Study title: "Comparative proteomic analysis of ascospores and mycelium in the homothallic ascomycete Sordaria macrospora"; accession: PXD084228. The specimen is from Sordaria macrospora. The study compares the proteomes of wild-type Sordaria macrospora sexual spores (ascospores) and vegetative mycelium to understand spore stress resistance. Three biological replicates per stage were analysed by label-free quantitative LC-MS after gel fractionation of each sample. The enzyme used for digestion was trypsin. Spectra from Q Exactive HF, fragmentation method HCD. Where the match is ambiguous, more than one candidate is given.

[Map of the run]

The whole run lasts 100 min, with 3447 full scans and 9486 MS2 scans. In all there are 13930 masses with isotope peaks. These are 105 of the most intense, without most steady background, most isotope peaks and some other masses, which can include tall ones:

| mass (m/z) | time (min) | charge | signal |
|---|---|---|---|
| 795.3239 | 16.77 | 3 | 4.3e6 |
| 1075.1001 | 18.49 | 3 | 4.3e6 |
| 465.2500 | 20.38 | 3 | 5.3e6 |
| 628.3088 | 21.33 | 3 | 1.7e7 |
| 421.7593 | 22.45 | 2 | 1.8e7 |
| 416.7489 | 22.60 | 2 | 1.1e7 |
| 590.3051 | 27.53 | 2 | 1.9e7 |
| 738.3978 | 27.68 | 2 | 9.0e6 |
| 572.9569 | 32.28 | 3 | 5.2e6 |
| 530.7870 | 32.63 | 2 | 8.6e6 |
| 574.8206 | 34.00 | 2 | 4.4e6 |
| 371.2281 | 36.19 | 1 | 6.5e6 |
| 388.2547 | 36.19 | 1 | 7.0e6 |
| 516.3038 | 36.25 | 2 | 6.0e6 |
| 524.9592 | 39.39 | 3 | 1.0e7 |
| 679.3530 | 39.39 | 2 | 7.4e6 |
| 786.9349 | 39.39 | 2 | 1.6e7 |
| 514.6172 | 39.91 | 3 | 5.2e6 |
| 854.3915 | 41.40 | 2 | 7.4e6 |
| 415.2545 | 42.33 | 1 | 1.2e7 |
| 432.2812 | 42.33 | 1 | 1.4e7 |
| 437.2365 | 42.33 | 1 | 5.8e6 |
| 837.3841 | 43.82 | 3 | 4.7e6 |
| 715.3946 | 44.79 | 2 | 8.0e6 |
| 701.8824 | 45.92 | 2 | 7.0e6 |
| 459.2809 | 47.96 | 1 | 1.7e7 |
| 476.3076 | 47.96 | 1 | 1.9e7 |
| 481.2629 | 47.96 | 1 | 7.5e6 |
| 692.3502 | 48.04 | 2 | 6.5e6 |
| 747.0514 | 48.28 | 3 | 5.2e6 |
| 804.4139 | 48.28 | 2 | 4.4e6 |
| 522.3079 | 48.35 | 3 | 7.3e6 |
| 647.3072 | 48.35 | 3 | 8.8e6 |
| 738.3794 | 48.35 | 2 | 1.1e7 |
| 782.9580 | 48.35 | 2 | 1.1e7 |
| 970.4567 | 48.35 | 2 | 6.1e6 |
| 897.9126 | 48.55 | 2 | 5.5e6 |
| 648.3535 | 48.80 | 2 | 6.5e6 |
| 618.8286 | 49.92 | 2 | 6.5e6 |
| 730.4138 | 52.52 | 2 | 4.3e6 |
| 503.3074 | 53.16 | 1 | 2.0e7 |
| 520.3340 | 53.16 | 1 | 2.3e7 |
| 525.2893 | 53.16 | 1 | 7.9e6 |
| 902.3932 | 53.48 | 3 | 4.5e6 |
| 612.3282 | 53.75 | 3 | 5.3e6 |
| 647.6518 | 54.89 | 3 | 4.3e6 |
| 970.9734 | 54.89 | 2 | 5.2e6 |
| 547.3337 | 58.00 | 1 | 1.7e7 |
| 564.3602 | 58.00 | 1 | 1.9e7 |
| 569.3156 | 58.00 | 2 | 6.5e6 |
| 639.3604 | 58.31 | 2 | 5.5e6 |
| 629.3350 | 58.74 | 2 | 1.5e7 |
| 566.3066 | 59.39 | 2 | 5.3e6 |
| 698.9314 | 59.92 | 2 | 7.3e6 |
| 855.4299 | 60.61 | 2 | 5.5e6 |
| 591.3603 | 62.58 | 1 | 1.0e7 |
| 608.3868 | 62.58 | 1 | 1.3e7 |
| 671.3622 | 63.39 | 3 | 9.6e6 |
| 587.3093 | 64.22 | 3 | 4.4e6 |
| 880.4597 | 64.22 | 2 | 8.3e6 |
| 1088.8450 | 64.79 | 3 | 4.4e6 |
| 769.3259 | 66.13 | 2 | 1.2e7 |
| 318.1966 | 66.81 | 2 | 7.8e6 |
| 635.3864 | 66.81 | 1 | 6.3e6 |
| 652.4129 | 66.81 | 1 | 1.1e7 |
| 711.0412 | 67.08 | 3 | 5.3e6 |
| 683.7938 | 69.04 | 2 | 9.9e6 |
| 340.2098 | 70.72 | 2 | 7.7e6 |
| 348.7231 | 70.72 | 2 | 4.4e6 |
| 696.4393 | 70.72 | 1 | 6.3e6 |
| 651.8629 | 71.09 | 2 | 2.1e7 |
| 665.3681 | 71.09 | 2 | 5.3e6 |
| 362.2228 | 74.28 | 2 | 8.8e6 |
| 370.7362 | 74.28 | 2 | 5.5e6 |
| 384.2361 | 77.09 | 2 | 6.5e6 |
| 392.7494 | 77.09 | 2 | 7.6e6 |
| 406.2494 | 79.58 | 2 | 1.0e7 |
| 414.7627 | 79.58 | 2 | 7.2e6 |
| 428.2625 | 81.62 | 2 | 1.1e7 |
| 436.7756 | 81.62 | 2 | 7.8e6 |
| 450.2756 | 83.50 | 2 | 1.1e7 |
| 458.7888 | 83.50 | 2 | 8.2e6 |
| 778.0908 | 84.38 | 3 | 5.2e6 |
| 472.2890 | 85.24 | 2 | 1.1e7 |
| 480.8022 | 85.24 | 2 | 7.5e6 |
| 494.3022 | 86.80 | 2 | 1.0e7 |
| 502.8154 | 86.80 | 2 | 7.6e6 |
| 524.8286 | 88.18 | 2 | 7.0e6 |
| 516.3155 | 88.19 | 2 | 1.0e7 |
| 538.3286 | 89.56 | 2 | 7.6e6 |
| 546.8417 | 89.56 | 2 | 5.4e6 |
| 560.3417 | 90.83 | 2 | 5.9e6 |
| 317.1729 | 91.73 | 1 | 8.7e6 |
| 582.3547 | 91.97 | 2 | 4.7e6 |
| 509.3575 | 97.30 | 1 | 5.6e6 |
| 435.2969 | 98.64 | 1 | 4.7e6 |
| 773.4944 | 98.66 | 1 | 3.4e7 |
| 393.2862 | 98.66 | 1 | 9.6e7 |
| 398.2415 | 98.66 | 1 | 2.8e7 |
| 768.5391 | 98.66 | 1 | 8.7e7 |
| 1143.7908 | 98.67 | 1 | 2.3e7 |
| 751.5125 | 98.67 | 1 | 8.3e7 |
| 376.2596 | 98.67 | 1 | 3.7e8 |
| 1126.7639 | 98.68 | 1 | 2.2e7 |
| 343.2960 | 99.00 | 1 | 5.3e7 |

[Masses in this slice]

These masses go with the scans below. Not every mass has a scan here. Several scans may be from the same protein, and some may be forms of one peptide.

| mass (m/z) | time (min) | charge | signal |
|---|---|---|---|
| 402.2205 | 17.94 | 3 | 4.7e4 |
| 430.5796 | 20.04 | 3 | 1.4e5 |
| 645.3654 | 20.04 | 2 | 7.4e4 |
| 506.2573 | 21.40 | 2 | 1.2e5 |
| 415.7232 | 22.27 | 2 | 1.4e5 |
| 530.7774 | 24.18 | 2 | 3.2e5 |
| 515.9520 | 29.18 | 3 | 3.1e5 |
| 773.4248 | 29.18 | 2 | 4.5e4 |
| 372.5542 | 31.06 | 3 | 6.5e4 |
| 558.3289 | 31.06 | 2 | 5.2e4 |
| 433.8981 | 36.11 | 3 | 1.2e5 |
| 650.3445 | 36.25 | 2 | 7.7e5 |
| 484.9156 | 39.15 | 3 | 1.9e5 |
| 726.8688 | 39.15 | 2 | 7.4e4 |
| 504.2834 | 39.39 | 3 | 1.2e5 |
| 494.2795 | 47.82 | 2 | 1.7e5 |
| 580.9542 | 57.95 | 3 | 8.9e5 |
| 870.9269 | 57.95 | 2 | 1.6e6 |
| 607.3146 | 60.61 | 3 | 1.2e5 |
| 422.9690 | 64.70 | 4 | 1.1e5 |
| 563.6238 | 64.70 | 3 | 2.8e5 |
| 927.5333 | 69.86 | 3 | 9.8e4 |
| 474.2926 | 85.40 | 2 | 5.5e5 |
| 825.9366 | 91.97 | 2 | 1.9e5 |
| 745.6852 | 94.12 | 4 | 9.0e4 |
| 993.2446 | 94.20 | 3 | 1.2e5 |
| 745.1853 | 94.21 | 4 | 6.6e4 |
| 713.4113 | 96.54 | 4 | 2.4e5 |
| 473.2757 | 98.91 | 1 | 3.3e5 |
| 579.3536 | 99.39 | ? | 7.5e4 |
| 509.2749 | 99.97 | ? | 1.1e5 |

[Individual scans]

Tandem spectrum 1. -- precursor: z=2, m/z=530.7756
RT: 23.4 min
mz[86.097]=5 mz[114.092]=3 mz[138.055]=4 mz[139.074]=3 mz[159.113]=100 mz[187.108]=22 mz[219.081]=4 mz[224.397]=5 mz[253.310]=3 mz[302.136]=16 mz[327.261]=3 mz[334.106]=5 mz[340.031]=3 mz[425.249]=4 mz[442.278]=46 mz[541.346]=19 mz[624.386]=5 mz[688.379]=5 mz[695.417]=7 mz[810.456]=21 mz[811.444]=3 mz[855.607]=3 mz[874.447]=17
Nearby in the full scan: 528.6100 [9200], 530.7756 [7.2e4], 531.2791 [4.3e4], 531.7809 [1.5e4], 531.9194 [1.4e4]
Candidates:
#1 SVDAM(ox)VPIGR (99%)
Protein: ATP synthase subunit alpha (SMACR_05959, A0A8S8ZW40)
Peak labels:
y4	442.278
y5	541.346
y6	688.379
y8	874.447
b2	187.108
b3	302.136
y4-NH3	425.249
y6-CH4SO	624.386
y7-CH4SO	695.417
a2	159.113
internal-AM(ox)	219.081
internal-DAM(ox)	334.106
immonium L/I	86.097

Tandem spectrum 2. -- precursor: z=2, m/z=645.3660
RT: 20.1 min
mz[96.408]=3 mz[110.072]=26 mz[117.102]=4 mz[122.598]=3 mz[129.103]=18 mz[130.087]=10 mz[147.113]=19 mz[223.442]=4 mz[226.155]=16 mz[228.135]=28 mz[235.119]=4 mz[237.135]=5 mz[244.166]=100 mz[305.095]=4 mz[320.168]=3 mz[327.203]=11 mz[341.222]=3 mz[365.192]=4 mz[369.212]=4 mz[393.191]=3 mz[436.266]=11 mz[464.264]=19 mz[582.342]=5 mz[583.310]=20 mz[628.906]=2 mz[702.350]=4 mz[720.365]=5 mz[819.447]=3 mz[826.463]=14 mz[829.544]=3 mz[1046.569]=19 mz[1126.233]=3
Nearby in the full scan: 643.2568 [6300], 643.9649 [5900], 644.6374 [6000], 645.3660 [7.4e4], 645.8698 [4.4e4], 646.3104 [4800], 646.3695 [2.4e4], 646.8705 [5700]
Candidates:
#1 VQVHPTGLVDPK (90%)
Protein: fumarate reductase (NADH) (SMACR_05782, A0A8S8ZKZ3)
Peak labels:
y1	147.113
y2	244.166
y8	826.463
b2	228.135
b3	327.203
b4	464.264
b10	1046.569
y1-H2O	129.103
y1-NH3	130.087
y2-H2O	226.155
a4	436.266
internal-HP	235.119
internal-VH	237.135
internal-QVH	365.192
internal-PTGL	369.212
internal-HPTG	393.191
internal-PTGLVD	583.310
immonium H	110.072

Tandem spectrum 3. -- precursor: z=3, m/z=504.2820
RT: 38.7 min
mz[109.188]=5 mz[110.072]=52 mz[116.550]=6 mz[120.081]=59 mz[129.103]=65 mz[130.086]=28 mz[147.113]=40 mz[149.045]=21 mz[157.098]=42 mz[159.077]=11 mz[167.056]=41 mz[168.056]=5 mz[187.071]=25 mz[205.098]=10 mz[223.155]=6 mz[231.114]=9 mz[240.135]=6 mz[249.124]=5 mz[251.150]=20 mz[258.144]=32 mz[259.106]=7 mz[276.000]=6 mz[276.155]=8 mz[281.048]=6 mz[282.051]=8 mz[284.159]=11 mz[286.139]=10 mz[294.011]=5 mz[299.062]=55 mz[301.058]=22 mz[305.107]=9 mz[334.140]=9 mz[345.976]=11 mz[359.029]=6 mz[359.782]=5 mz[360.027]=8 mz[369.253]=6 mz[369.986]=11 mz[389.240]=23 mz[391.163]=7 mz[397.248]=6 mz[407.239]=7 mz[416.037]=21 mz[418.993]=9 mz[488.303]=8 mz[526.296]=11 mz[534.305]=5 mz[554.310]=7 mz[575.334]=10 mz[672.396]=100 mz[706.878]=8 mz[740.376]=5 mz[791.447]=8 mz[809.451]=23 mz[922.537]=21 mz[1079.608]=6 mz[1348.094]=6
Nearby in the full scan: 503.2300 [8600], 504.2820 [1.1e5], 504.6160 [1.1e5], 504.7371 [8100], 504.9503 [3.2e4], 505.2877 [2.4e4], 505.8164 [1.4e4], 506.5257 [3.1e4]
Candidates:
#1 VGEFGVLHPSVLEK (99%)
Protein: phenylalanine--tRNA ligase (SMACR_05125, A0A8S8ZUV8)
Peak labels:
y1	147.113
y2	276.155
y3	389.240
y4	488.303
y5	575.334
y6	672.396
y7	809.451
y8	922.537
b2	157.098
b3	286.139
y1-NH3	130.086
y7-H2O	791.447
a2	129.103
a3	258.144
internal-GE-CO	159.077
internal-GE	187.071
internal-FG	205.098
internal-LH-CO	223.155
internal-LH	251.150
internal-PSV	284.159
internal-GEF	334.140
internal-GEFG	391.163
internal-GVLH	407.239
immonium H	110.072
immonium F	120.081

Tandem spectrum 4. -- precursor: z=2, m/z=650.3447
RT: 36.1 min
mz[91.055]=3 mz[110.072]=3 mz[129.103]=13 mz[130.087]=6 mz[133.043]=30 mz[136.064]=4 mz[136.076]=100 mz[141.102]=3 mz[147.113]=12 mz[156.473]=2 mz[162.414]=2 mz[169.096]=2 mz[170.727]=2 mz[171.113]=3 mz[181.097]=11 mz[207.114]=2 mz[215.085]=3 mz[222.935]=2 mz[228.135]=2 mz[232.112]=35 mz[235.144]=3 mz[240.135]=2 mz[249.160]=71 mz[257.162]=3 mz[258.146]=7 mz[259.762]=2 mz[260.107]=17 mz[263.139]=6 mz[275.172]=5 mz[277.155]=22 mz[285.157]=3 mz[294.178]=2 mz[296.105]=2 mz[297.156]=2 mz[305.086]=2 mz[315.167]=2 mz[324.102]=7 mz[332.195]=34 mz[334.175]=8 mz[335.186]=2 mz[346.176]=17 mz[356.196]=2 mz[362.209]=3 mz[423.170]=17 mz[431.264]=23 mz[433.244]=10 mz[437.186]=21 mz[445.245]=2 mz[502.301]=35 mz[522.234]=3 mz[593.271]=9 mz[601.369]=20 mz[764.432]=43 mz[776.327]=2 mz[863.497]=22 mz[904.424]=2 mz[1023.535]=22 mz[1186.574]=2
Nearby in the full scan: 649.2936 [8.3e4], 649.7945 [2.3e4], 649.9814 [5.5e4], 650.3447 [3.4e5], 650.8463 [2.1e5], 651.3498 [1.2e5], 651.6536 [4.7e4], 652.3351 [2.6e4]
Candidates:
#1 LYC(cam)VYVAVGQK (99%)
Protein: ATP synthase subunit alpha (SMACR_05959, A0A8S8ZW40)
Peak labels:
y1	147.113
y2	275.172
y3	332.195
y4	431.264
y5	502.301
y6	601.369
y7	764.432
y8	863.497
y9	1023.535
b2	277.155
b3	437.186
y1-H2O	129.103
y1-NH3	130.087
y2-H2O	257.162
y2-NH3	258.146
y3-NH3	315.167
a2	249.160
internal-VA	171.113
internal-AVG	228.135
internal-C(cam)V-CO	232.112
internal-VY-CO	235.144
internal-C(cam)V	260.107
internal-VY	263.139
internal-VGQ	285.157
internal-YC(cam)-CO	296.105
internal-YC(cam)	324.102
internal-YVA	334.175
internal-AVGQ	356.196
internal-VYV	362.209
internal-YC(cam)V	423.170
internal-VYVA	433.244
immonium C(cam)	133.043
immonium Y	136.076

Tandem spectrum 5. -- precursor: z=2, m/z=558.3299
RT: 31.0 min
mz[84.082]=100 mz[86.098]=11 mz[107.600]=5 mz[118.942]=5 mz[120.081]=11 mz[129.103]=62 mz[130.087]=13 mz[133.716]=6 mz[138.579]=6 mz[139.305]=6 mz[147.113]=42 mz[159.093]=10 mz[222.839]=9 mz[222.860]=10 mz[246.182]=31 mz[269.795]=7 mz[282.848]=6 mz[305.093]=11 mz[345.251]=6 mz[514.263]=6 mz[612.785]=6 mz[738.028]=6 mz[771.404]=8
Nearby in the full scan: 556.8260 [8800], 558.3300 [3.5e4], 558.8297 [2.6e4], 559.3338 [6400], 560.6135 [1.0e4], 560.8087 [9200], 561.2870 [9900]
Candidates:
#1 KEDLWVVVK (90%)
Protein: fumarate reductase (NADH) (SMACR_05782, A0A8S8ZKZ3)
Peak labels:
y1	147.113
y2	246.182
y3	345.251
b6	771.404
y1-H2O	129.103
y1-NH3	130.087
internal-DLWV	514.263
immonium K-NH3	84.082
immonium L/I	86.098
immonium W	159.093

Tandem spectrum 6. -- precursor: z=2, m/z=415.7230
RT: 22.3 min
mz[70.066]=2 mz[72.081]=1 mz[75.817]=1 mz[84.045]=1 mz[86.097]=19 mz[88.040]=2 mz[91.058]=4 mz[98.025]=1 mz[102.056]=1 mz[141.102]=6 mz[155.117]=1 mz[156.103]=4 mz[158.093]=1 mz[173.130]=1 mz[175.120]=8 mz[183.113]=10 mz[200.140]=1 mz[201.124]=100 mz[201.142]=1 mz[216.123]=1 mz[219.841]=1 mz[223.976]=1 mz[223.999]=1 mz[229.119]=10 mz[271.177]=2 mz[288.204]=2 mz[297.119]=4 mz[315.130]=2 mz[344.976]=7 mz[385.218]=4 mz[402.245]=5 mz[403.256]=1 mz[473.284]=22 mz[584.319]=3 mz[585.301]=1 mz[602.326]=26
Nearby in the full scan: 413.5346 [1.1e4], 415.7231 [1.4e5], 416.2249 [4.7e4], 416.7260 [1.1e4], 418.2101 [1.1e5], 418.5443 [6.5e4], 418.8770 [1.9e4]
Candidates:
#1 DLEANLR (98%)
Protein: ATP synthase subunit alpha (SMACR_05959, A0A8S8ZW40)
Peak labels:
y1	175.120
y2	288.204
y3	402.245
y4	473.284
y5	602.326
b2	229.119
y1-NH3	158.093
y2-NH3	271.177
y3-NH3	385.218
y5-H2O	584.319
y5-NH3	585.301
a1	88.040
a2	201.124
internal-EAN-H2O	297.119
internal-EAN	315.130
immonium E-H2O	84.045
immonium L/I	86.097
immonium E	102.056

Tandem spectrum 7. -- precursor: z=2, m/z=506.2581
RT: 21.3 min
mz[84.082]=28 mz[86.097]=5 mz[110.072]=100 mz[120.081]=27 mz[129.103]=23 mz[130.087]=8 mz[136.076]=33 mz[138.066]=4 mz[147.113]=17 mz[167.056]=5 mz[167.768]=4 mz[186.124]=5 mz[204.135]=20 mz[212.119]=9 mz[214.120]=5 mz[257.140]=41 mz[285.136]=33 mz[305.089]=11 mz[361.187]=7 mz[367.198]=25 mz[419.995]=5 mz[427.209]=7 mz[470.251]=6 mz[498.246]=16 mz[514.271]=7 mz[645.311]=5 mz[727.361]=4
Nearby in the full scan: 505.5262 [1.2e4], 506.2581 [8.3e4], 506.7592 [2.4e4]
Candidates:
#1 HFAAAFYGK (99%)
Protein: phenylalanine--tRNA ligase (SMACR_05125, A0A8S8ZUV8)
Peak labels:
y1	147.113
y2	204.135
y3	367.198
y4	514.271
b2	285.136
b4	427.209
b5	498.246
b6	645.311
y1-H2O	129.103
y1-NH3	130.087
y2-H2O	186.124
a2	257.140
a5	470.251
internal-AAA	214.120
internal-FAAA	361.187
immonium K-NH3	84.082
immonium H	110.072
immonium F	120.081
immonium Y	136.076

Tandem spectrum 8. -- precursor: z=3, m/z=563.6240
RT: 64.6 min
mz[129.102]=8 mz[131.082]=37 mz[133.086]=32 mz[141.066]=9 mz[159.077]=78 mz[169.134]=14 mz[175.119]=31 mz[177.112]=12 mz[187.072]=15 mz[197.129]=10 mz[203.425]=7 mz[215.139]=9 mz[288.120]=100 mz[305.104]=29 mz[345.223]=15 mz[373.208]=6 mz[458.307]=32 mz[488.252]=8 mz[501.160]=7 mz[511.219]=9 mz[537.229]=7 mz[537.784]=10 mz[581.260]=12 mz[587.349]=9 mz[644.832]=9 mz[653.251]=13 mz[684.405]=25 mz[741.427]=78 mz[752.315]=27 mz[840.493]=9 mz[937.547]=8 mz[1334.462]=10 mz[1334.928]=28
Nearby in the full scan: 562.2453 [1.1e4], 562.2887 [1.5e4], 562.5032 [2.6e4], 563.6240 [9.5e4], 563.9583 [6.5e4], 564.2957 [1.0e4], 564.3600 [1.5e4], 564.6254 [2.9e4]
Candidates:
#1 TGEIVDVPVGPELLGR plus a calcium ion in place of two protons (+37.947 Da), site not determined (90%)
Protein: ATP synthase subunit alpha (SMACR_05959, A0A8S8ZW40)
Peak labels:
y1	175.119
y3	345.223
y4	458.307
y5	587.349
y6	684.405
y7	741.427
y8	840.493
y9	937.547
y12²⁺	644.832
b2	159.077
b3	288.120
b6	653.251
b7	752.315
b2-H2O	141.066
a2	131.082
internal-VP-CO	169.134
internal-GE	187.072
internal-VP	197.129

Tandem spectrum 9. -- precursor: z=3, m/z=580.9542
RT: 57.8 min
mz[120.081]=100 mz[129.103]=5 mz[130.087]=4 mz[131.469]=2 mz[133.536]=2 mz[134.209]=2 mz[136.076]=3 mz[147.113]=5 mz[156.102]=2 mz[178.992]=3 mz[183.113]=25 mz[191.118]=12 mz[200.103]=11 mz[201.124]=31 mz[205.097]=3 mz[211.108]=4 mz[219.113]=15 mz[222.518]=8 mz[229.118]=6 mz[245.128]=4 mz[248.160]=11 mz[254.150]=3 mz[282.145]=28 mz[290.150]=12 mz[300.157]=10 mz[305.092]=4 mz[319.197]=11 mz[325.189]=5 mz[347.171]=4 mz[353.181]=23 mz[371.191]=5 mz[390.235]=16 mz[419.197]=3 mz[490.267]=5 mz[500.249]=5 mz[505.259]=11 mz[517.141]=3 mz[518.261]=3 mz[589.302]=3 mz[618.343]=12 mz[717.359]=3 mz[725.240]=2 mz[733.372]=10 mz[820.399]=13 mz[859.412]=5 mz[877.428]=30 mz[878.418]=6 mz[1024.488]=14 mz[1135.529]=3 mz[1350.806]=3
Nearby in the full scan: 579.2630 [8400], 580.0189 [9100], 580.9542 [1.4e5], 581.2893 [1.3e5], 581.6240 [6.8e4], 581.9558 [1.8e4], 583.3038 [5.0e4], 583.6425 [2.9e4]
Candidates:
#1 EVAAFAQFGSDLDAATK (99%)
Protein: ATP synthase subunit alpha (SMACR_05959, A0A8S8ZW40)
Peak labels:
y1	147.113
y2	248.160
y3	319.197
y4	390.235
y5	505.259
y6	618.343
y7	733.372
y8	820.399
y9	877.428
y10	1024.488
b2	229.118
b3	300.157
b4	371.191
b5	518.261
b6	589.302
b7	717.359
y1-H2O	129.103
y1-NH3	130.087
y9-H2O	859.412
y11-NH3	1135.529
b2-H2O	211.108
b3-H2O	282.145
b4-H2O	353.181
b5-H2O	500.249
a2	201.124
a5	490.267
internal-AF-CO	191.118
internal-AQ	200.103
internal-FG	205.097
internal-AF	219.113
internal-AAF	290.150
internal-FAQ	347.171
immonium F	120.081

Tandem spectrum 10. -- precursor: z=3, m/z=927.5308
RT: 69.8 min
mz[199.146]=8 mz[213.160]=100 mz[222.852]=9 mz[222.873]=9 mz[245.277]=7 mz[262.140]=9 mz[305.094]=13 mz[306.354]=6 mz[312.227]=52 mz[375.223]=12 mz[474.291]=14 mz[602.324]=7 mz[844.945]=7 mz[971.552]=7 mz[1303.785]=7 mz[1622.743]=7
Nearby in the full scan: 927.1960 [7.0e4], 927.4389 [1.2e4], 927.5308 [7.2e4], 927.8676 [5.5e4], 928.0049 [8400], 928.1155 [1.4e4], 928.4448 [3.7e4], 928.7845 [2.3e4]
Candidates:
#1 VIVVGGGLSGLSAAHTIYLAGGNVVVLDK via the M+1 peak (60%)
#2 anything else (40%)
Protein: fumarate reductase (NADH) (SMACR_05782, A0A8S8ZKZ3), if the peptide is right
Peak labels:
y2	262.140
y3	375.223
y4	474.291
y10	971.552
b2	213.160
b3	312.227
internal-VV	199.146

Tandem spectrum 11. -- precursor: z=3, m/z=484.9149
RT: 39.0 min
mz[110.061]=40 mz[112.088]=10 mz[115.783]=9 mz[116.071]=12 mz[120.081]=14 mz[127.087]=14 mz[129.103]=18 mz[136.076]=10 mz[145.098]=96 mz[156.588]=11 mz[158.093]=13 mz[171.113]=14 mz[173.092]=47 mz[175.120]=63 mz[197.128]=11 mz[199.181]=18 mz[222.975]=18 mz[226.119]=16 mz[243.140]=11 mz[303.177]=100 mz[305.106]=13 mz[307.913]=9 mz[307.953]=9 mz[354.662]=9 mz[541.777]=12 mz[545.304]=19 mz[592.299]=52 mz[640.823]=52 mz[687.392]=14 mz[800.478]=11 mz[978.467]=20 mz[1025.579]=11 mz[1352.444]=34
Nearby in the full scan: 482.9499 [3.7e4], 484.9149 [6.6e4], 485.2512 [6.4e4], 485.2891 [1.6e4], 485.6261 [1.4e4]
Candidates:
#1 ATPTEVSSILEQR, carrying a sodium ion in place of a proton (+21.982 Da) at an undetermined site (90%)
Protein: ATP synthase subunit alpha (SMACR_05959, A0A8S8ZW40)
Peak labels:
y1	175.120
y2	303.177
y4	545.304
y9²⁺	541.777
y10²⁺	592.299
y11²⁺	640.823
b2	173.092
y1-NH3	158.093
a2	145.098
immonium R-NH3	112.088

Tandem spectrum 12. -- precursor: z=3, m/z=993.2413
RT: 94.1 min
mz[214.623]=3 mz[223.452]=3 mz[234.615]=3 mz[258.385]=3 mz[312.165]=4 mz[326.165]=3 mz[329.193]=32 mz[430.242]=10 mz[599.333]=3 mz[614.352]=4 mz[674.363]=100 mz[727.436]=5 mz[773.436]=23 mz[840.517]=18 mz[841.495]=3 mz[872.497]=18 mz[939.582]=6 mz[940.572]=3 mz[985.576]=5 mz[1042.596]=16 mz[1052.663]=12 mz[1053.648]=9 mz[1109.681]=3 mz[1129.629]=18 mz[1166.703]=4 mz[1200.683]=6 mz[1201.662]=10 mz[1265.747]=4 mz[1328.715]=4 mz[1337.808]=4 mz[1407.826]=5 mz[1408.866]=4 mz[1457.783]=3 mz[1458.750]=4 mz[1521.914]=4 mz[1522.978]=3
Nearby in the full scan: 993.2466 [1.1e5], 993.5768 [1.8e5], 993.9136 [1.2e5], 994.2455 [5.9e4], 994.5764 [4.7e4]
Candidates:
#1 KVSLADLIVLGGVAALEQASGLVVPFTPGR (99%)
Protein: Catalase-peroxidase (katG, A0A8S8ZXI8)
Peak labels:
y3	329.193
y4	430.242
y6	674.363
y7	773.436
y8	872.497
y9	985.576
y10	1042.596
y11	1129.629
y12	1200.683
y13	1328.715
y14	1457.783
b6	614.352
b7	727.436
b8	840.517
b9	939.582
b10	1052.663
b11	1109.681
b12	1166.703
y3-NH3	312.165
b26-H2O²⁺	1265.747

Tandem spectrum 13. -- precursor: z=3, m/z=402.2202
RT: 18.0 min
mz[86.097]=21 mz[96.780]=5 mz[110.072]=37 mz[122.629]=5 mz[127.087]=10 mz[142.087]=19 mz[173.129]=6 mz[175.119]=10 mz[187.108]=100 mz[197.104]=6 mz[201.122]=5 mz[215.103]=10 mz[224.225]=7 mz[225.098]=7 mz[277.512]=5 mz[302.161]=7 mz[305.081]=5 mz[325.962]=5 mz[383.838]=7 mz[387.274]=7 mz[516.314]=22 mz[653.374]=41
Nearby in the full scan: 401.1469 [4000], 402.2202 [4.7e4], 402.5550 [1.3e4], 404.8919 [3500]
Candidates:
#1 DVLSHHEVLR (99%)
Protein: serine--tRNA ligase (SMACR_07013, A0A8S8ZA81)
Peak labels:
y1	175.119
y3	387.274
y4	516.314
y5	653.374
b2	215.103
a2	187.108
internal-LS-CO	173.129
internal-SH-CO	197.104
internal-LS	201.122
internal-SH	225.098
immonium L/I	86.097
immonium H	110.072

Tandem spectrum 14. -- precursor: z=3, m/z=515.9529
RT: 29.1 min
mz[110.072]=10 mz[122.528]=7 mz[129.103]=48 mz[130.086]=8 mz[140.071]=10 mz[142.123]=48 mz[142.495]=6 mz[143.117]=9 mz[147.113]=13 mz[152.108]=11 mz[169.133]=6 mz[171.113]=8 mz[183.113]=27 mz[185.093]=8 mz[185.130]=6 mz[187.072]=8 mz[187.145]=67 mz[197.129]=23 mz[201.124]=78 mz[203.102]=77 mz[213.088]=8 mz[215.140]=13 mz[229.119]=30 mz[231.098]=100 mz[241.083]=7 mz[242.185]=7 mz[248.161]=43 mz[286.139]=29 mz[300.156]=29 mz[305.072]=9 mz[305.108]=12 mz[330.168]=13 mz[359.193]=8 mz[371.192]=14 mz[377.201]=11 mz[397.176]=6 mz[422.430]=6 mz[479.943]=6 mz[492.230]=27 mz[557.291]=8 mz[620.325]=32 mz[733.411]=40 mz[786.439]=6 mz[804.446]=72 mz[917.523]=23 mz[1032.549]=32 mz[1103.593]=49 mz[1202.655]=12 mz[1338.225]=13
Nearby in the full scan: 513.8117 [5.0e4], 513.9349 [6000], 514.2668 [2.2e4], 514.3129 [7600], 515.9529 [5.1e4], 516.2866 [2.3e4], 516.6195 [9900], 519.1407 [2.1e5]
Candidates:
#1 ITEVADIALKDETK (99%)
Protein: phenylalanine--tRNA ligase (SMACR_05125, A0A8S8ZUV8)
Peak labels:
y1	147.113
y2	248.161
y3	377.201
y4	492.230
y5	620.325
y6	733.411
y7	804.446
y8	917.523
y9	1032.549
y10	1103.593
y11	1202.655
b2	215.140
y1-H2O	129.103
y1-NH3	130.086
y3-H2O	359.193
y7-H2O	786.439
b2-H2O	197.129
a2	187.145
internal-VA-CO	143.117
internal-VA	171.113
internal-IA	185.130
internal-AD	187.072
internal-EV-CO	201.124
internal-TE-CO	203.102
internal-TE-H2O	213.088
internal-EV	229.119
internal-TE	231.098
internal-LK	242.185
internal-VAD	286.139
internal-EVA	300.156
internal-TEV	330.168
internal-ADIA	371.192

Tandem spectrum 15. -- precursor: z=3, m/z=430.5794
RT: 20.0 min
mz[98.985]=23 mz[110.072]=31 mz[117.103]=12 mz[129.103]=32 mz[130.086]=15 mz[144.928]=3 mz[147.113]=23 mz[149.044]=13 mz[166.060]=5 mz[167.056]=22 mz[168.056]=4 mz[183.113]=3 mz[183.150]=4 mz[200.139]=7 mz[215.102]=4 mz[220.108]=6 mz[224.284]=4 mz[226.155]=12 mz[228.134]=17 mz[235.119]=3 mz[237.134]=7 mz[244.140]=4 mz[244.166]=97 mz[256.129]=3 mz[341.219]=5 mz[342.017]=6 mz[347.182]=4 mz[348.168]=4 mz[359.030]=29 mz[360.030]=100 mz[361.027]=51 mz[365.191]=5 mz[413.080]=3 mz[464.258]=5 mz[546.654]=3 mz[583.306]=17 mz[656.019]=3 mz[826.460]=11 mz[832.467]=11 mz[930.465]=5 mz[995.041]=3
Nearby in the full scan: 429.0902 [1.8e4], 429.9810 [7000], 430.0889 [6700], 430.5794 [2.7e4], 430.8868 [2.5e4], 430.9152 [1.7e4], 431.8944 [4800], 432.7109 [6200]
The same neutral mass as scan 2, in a different charge state and at about the same time. The peaks in common include scan 2's b2, b4, y1, y2 and y8.
Candidates:
#1 VQVHPTGLVDPK (85%)
#2 anything else (15%)
Protein: fumarate reductase (NADH) (SMACR_05782, A0A8S8ZKZ3)
Peak labels:
y1	147.113
y2	244.166
y8	826.460
b2	228.134
b4	464.258
b8	832.467
y1-H2O	129.103
y1-NH3	130.086
y2-H2O	226.155
a2	200.139
internal-PTG	256.129
internal-QVH	365.191
internal-PTGLVD	583.306
immonium H	110.072

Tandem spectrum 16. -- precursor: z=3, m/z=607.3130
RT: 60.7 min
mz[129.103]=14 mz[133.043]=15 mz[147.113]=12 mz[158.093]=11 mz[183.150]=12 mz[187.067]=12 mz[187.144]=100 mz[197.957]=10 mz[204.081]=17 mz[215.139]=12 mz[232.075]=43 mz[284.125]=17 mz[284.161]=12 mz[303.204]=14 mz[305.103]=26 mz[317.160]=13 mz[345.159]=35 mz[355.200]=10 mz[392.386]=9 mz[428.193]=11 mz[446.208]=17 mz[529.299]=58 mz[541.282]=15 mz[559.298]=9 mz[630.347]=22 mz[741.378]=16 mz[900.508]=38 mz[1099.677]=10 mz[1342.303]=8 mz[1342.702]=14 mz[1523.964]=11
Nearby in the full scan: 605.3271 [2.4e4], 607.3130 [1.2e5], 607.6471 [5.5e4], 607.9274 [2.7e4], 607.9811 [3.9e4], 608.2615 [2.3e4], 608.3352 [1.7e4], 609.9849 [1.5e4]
Candidates:
#1 TIC(cam)AILENFQTPEGVK (90%)
Protein: serine--tRNA ligase (SMACR_07013, A0A8S8ZA81)
Peak labels:
y1	147.113
y3	303.204
y5	529.299
y6	630.347
b2	215.139
b4	446.208
b5	559.298
y1-H2O	129.103
y7-NH3	741.378
b4-H2O	428.193
b5-H2O	541.282
a2	187.144
internal-C(cam)A-CO	204.081
internal-C(cam)A	232.075
internal-PEG	284.125
internal-IC(cam)A	345.159
immonium C(cam)	133.043

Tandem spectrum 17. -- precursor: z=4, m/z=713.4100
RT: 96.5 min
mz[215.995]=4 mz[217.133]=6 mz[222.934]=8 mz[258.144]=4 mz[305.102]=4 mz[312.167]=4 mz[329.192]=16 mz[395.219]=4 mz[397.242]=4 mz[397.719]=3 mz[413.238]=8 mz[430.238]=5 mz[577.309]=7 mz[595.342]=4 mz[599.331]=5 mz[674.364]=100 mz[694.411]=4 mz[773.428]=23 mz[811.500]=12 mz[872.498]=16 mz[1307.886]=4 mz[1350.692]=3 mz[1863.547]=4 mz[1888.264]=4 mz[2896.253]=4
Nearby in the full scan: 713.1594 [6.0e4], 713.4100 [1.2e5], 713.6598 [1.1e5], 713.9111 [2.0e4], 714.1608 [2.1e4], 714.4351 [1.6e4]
Candidates:
#1 VSLADLIVLGGVAALEQASGLVVPFTPGR via the M+1 peak (85%)
#2 anything else (15%)
Protein: Catalase-peroxidase (katG, A0A8S8ZXI8)
Peak labels:
y3	329.192
y4	430.238
y5	577.309
y6	674.364
y7	773.428
y8	872.498
b6	599.331
b8	811.500
y3-NH3	312.167
b7-H2O	694.411
internal-SGL	258.144
internal-LADL	413.238

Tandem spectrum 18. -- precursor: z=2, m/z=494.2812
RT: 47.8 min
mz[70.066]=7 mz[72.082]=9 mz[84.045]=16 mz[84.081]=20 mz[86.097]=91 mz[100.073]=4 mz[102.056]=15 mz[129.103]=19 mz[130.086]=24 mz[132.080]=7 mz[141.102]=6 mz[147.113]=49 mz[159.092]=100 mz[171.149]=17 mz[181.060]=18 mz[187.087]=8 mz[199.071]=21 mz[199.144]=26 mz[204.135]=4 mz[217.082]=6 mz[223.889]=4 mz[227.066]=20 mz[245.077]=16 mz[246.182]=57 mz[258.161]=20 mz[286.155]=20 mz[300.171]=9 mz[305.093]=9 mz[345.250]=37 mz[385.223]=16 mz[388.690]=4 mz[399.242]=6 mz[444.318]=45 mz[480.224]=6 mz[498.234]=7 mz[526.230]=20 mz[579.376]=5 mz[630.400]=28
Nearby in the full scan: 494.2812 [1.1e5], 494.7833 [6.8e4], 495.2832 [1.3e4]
Against scan 5, this peptide measures about 128.10 Da lighter. Shared peaks include scan 5's y1, y2 and y3.
Candidates:
#1 EDLWVVVK (99%)
Protein: fumarate reductase (NADH) (SMACR_05782, A0A8S8ZKZ3)
Peak labels:
y1	147.113
y2	246.182
y3	345.250
y4	444.318
y5	630.400
b2	245.077
y1-H2O	129.103
y1-NH3	130.086
b2-H2O	227.066
b4-H2O	526.230
a1	102.056
a2	217.082
internal-VV-CO	171.149
internal-VV	199.144
internal-WV-CO	258.161
internal-WV	286.155
internal-LW	300.171
internal-WVV	385.223
internal-LWV	399.242
immonium V	72.082
immonium E-H2O	84.045
immonium K-NH3	84.081
immonium L/I	86.097
immonium W	159.092

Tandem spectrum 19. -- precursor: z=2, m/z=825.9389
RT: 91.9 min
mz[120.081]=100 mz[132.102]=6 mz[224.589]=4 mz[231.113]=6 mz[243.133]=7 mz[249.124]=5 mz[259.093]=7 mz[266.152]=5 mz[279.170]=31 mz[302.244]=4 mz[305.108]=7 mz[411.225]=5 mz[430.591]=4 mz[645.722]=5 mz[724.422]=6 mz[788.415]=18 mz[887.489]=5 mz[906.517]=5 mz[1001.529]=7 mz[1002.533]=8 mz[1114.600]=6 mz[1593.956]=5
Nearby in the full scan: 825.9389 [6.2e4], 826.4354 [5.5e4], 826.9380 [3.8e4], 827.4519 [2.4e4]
Candidates:
#1 YPVSVLEVNLEEFL (90%)
Protein: phenylalanine--tRNA ligase (SMACR_05125, A0A8S8ZUV8)
Peak labels:
y1	132.102
y2	279.170
b7	788.415
b8	887.489
b9	1001.529
b10	1114.600
internal-LE	243.133
internal-EE	259.093
immonium F	120.081
b9+i	1002.533

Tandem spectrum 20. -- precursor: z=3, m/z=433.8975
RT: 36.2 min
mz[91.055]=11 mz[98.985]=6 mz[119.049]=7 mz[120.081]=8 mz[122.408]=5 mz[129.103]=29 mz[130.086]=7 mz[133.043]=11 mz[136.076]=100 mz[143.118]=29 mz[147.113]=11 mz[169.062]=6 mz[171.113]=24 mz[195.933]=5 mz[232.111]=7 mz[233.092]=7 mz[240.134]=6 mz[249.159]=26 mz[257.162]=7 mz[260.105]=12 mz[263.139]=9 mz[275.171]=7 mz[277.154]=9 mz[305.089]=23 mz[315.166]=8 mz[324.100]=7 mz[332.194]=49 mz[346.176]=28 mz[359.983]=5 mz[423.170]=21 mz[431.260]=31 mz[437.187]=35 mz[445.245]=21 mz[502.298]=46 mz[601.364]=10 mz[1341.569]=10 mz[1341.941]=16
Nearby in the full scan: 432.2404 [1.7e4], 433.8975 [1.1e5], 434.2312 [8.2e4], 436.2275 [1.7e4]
Same neutral mass as scan 4, at another charge and at about the same time. Shared peaks include scan 4's b2, b3, y1, y2, y3, y4, y5 and y6.
Candidates:
#1 LYC(cam)VYVAVGQK (99%)
Protein: ATP synthase subunit alpha (SMACR_05959, A0A8S8ZW40)
Peak labels:
y1	147.113
y2	275.171
y3	332.194
y4	431.260
y5	502.298
y6	601.364
b2	277.154
b3	437.187
y1-H2O	129.103
y1-NH3	130.086
y2-H2O	257.162
y3-NH3	315.166
a2	249.159
internal-VA-CO	143.118
internal-VA	171.113
internal-C(cam)V-CO	232.111
internal-C(cam)V	260.105
internal-VY	263.139
internal-YC(cam)	324.100
internal-YC(cam)V	423.170
immonium C(cam)	133.043
immonium Y	136.076

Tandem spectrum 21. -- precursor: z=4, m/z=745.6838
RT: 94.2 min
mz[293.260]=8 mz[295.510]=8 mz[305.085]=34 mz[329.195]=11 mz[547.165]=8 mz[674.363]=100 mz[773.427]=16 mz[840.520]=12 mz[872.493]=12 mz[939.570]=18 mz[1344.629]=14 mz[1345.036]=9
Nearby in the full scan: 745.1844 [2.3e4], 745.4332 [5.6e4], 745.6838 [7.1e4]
Candidates:
#1 KVSLADLIVLGGVAALEQASGLVVPFTPGR via the M+2 peak (55%)
#2 KVSLADLIVLGGVAALEQ(deam)ASGLVVPFTPGR via the M+1 peak (5%)
#3 anything else (40%)
The 1 Da shift has two readings: isotope or deamidation.
Protein: Catalase-peroxidase (katG, A0A8S8ZXI8), if the peptide is right
Peak labels (top candidate):
y3	329.195
y6	674.363
y7	773.427
y8	872.493
b8	840.520
b9	939.570

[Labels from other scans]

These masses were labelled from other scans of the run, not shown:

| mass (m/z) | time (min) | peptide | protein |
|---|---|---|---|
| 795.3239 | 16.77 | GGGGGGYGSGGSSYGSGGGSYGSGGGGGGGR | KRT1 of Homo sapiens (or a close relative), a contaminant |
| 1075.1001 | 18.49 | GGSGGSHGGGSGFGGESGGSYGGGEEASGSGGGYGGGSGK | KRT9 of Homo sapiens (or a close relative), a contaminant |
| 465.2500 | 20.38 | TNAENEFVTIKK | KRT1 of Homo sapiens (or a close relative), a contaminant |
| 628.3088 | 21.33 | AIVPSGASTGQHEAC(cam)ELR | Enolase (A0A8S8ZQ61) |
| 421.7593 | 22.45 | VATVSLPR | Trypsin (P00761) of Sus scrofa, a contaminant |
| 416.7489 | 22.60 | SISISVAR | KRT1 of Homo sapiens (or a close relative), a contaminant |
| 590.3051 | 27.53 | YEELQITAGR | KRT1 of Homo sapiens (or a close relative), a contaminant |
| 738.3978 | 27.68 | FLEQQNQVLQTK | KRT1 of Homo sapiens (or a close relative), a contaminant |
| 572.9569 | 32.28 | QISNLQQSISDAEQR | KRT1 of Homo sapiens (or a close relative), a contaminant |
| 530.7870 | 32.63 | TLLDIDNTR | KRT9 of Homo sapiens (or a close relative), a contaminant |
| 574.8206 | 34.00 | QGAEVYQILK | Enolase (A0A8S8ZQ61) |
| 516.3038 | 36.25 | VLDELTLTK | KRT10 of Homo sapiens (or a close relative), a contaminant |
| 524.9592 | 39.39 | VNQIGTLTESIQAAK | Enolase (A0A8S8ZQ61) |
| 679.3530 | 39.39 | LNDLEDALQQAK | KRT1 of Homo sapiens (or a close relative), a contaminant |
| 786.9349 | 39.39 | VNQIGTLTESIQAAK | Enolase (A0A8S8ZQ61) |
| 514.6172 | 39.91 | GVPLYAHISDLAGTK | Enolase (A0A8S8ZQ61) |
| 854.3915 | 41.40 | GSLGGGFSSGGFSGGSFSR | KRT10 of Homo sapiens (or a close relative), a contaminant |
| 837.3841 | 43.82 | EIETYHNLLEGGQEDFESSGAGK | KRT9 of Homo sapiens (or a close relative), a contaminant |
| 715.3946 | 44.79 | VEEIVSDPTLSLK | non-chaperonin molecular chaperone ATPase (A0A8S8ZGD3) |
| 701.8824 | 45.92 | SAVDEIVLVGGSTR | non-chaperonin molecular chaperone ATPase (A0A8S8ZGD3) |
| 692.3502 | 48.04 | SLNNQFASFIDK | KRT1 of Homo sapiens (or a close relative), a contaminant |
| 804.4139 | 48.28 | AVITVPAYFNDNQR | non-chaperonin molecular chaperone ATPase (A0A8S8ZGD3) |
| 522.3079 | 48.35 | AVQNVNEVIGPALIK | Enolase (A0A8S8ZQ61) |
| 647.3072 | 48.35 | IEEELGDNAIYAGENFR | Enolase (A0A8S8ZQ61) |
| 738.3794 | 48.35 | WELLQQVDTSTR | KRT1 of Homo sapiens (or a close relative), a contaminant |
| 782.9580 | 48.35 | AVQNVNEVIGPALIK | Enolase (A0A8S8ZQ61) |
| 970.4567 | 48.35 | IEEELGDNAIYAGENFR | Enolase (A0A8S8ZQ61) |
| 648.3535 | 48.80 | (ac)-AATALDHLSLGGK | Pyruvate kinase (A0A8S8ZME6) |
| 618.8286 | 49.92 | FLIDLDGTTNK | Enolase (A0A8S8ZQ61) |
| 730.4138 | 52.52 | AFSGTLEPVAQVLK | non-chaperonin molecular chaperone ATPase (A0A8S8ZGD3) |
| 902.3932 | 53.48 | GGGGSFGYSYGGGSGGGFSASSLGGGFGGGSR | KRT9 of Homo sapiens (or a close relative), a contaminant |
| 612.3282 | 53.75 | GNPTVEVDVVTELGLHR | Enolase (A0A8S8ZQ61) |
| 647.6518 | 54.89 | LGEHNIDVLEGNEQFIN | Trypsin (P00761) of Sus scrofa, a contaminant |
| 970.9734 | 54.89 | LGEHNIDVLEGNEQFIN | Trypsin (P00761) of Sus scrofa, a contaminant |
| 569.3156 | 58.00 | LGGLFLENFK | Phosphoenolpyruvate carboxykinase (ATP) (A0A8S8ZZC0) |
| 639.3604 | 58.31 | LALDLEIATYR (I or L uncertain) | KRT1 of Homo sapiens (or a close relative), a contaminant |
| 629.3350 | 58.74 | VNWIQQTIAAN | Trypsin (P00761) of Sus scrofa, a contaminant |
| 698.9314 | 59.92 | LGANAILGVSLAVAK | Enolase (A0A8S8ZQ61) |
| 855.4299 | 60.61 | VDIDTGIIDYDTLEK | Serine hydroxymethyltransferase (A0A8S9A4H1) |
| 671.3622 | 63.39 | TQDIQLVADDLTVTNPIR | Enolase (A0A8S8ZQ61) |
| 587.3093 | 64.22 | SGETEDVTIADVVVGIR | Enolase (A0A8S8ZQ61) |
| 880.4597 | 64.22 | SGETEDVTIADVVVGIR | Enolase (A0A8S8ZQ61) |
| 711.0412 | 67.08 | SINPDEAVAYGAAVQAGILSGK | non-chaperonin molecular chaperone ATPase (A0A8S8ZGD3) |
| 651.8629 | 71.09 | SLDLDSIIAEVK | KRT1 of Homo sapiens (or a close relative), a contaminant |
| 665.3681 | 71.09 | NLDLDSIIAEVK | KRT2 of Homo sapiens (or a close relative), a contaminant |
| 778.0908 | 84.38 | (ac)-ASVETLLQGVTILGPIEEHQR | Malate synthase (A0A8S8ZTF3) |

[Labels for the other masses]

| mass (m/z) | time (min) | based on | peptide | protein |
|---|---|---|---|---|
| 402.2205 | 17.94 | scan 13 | DVLSHHEVLR | serine--tRNA ligase (A0A8S8ZA81) |
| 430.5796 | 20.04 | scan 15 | VQVHPTGLVDPK | fumarate reductase (NADH) (A0A8S8ZKZ3) |
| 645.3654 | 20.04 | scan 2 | VQVHPTGLVDPK | fumarate reductase (NADH) (A0A8S8ZKZ3) |
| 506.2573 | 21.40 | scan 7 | HFAAAFYGK | phenylalanine--tRNA ligase (A0A8S8ZUV8) |
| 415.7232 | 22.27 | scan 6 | DLEANLR | ATP synthase subunit alpha (A0A8S8ZW40) |
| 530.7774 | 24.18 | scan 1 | SVDAM(ox)VPIGR | ATP synthase subunit alpha (A0A8S8ZW40) |
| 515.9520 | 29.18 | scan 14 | ITEVADIALKDETK | phenylalanine--tRNA ligase (A0A8S8ZUV8) |
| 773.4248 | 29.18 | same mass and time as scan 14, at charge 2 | ITEVADIALKDETK | phenylalanine--tRNA ligase (A0A8S8ZUV8) |
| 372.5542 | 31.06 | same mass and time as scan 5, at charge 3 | KEDLWVVVK | fumarate reductase (NADH) (A0A8S8ZKZ3) |
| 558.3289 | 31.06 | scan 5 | KEDLWVVVK | fumarate reductase (NADH) (A0A8S8ZKZ3) |
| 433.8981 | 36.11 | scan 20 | LYC(cam)VYVAVGQK | ATP synthase subunit alpha (A0A8S8ZW40) |
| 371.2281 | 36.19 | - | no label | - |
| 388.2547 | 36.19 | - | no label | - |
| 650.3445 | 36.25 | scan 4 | LYC(cam)VYVAVGQK | ATP synthase subunit alpha (A0A8S8ZW40) |
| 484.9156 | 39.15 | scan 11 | ATPTEVSSILEQR plus a sodium ion in place of a proton (+21.982 Da), site not determined | ATP synthase subunit alpha (A0A8S8ZW40) |
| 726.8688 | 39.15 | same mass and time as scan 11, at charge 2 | ATPTEVSSILEQR + a sodium ion in place of a proton (+21.982 Da) (site open) | ATP synthase subunit alpha (A0A8S8ZW40) |
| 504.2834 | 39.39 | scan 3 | VGEFGVLHPSVLEK | phenylalanine--tRNA ligase (A0A8S8ZUV8) |
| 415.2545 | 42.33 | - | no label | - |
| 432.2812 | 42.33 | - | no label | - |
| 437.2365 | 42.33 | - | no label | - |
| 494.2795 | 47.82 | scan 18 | EDLWVVVK | fumarate reductase (NADH) (A0A8S8ZKZ3) |
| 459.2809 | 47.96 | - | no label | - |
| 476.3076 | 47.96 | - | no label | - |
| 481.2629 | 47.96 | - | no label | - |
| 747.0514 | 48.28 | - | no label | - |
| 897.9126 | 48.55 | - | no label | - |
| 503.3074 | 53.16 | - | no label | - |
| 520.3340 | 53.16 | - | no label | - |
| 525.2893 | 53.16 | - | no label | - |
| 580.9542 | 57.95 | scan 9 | EVAAFAQFGSDLDAATK | ATP synthase subunit alpha (A0A8S8ZW40) |
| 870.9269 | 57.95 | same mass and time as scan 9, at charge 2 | EVAAFAQFGSDLDAATK | ATP synthase subunit alpha (A0A8S8ZW40) |
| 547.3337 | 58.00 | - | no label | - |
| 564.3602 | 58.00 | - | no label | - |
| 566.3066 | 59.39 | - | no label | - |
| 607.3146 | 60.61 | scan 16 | TIC(cam)AILENFQTPEGVK | serine--tRNA ligase (A0A8S8ZA81) |
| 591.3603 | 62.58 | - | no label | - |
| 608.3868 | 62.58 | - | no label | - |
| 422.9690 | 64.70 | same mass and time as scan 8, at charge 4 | TGEIVDVPVGPELLGR, carrying a calcium ion in place of two protons (+37.947 Da) at an undetermined site | ATP synthase subunit alpha (A0A8S8ZW40) |
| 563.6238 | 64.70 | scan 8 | TGEIVDVPVGPELLGR plus a calcium ion in place of two protons (+37.947 Da), site not determined | ATP synthase subunit alpha (A0A8S8ZW40) |
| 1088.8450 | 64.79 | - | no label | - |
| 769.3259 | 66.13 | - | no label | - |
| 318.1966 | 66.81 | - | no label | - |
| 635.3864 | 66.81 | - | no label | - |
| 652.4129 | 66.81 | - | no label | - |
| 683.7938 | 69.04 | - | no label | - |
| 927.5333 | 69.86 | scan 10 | VIVVGGGLSGLSAAHTIYLAGGNVVVLDK via the M+1 peak (uncertain) | fumarate reductase (NADH) (A0A8S8ZKZ3), if the peptide is right |
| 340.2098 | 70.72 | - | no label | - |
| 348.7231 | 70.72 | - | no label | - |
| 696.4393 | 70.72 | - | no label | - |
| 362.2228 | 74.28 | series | probably a PEG-type polymer or detergent, in a series with steps of C2H4O | - |
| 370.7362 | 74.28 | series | probably a PEG-type polymer or detergent, in a series with steps of C2H4O | - |
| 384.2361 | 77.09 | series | probably a PEG-type polymer or detergent, in a series with steps of C2H4O | - |
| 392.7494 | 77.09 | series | probably a PEG-type polymer or detergent, in a series with steps of C2H4O | - |
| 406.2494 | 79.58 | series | probably a PEG-type polymer or detergent, in a series with steps of C2H4O | - |
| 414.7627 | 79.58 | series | probably a PEG-type polymer or detergent, in a series with steps of C2H4O | - |
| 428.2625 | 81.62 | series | probably a PEG-type polymer or detergent, in a series with steps of C2H4O | - |
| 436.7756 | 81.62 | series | probably a PEG-type polymer or detergent, in a series with steps of C2H4O | - |
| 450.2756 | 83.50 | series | probably a PEG-type polymer or detergent, in a series with steps of C2H4O | - |
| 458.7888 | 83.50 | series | probably a PEG-type polymer or detergent, in a series with steps of C2H4O | - |
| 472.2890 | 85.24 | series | probably a PEG-type polymer or detergent, in a series with steps of C2H4O | - |
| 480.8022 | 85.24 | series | probably a PEG-type polymer or detergent, in a series with steps of C2H4O | - |
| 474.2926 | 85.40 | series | probably a PEG-type polymer or detergent, in a series with steps of C2H4O | - |
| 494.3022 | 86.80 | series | probably a PEG-type polymer or detergent, in a series with steps of C2H4O | - |
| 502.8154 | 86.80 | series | probably a PEG-type polymer or detergent, in a series with steps of C2H4O | - |
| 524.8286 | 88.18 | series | probably a PEG-type polymer or detergent, in a series with steps of C2H4O | - |
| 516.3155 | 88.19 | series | probably a PEG-type polymer or detergent, in a series with steps of C2H4O | - |
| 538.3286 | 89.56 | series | probably a PEG-type polymer or detergent, in a series with steps of C2H4O | - |
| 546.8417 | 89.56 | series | probably a PEG-type polymer or detergent, in a series with steps of C2H4O | - |
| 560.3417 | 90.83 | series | probably a PEG-type polymer or detergent, in a series with steps of C2H4O | - |
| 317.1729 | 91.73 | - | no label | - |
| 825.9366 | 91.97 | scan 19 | YPVSVLEVNLEEFL | phenylalanine--tRNA ligase (A0A8S8ZUV8) |
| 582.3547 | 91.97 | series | probably a PEG-type polymer or detergent, in a series with steps of C2H4O | - |
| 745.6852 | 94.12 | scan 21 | KVSLADLIVLGGVAALEQASGLVVPFTPGR via the M+2 peak (uncertain) | katG, if the peptide is right |
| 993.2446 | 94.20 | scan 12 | KVSLADLIVLGGVAALEQASGLVVPFTPGR | katG |
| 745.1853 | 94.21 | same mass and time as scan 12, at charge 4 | KVSLADLIVLGGVAALEQASGLVVPFTPGR | katG |
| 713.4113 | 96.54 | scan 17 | VSLADLIVLGGVAALEQASGLVVPFTPGR via the M+1 peak | katG |
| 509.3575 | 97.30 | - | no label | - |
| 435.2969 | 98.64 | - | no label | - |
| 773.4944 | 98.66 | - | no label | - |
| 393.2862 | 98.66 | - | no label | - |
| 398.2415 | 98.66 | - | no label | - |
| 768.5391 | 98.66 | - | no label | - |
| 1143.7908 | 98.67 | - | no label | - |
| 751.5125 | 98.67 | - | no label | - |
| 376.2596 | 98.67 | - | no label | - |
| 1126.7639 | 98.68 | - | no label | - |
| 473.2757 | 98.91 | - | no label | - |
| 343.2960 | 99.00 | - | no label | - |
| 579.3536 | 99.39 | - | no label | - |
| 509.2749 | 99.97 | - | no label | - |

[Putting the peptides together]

- Scans 1, 4, 6, 8, 9, 11 and 20: 6 peptides of ATP synthase subunit alpha (SMACR_05959, A0A8S8ZW40). These scans cover residues 44-56, 132-147, 193-202, 240-250, 440-456 and 533-539 of its 551 residues.
- Scans 2, 5, 15 and 18: 3 peptides of fumarate reductase (NADH) (SMACR_05782, A0A8S8ZKZ3). These scans cover residues 245-256 and 545-553 of its 615 residues. Scan 10 may belong here too.
- Scans 3, 7, 14 and 19: 4 peptides of phenylalanine--tRNA ligase (SMACR_05125, A0A8S8ZUV8). These scans cover residues 468-481, 490-498, 577-590 and 595-608 of its 608 residues.
- Scans 12 and 17: 2 peptides of Catalase-peroxidase (katG, A0A8S8ZXI8). These scans cover residues 506-535 of its 716 residues. Scan 21 may belong here too.
- Scans 13 and 16: 2 peptides of serine--tRNA ligase (SMACR_07013, A0A8S8ZA81). These scans cover residues 154-163 and 413-428 of its 477 residues.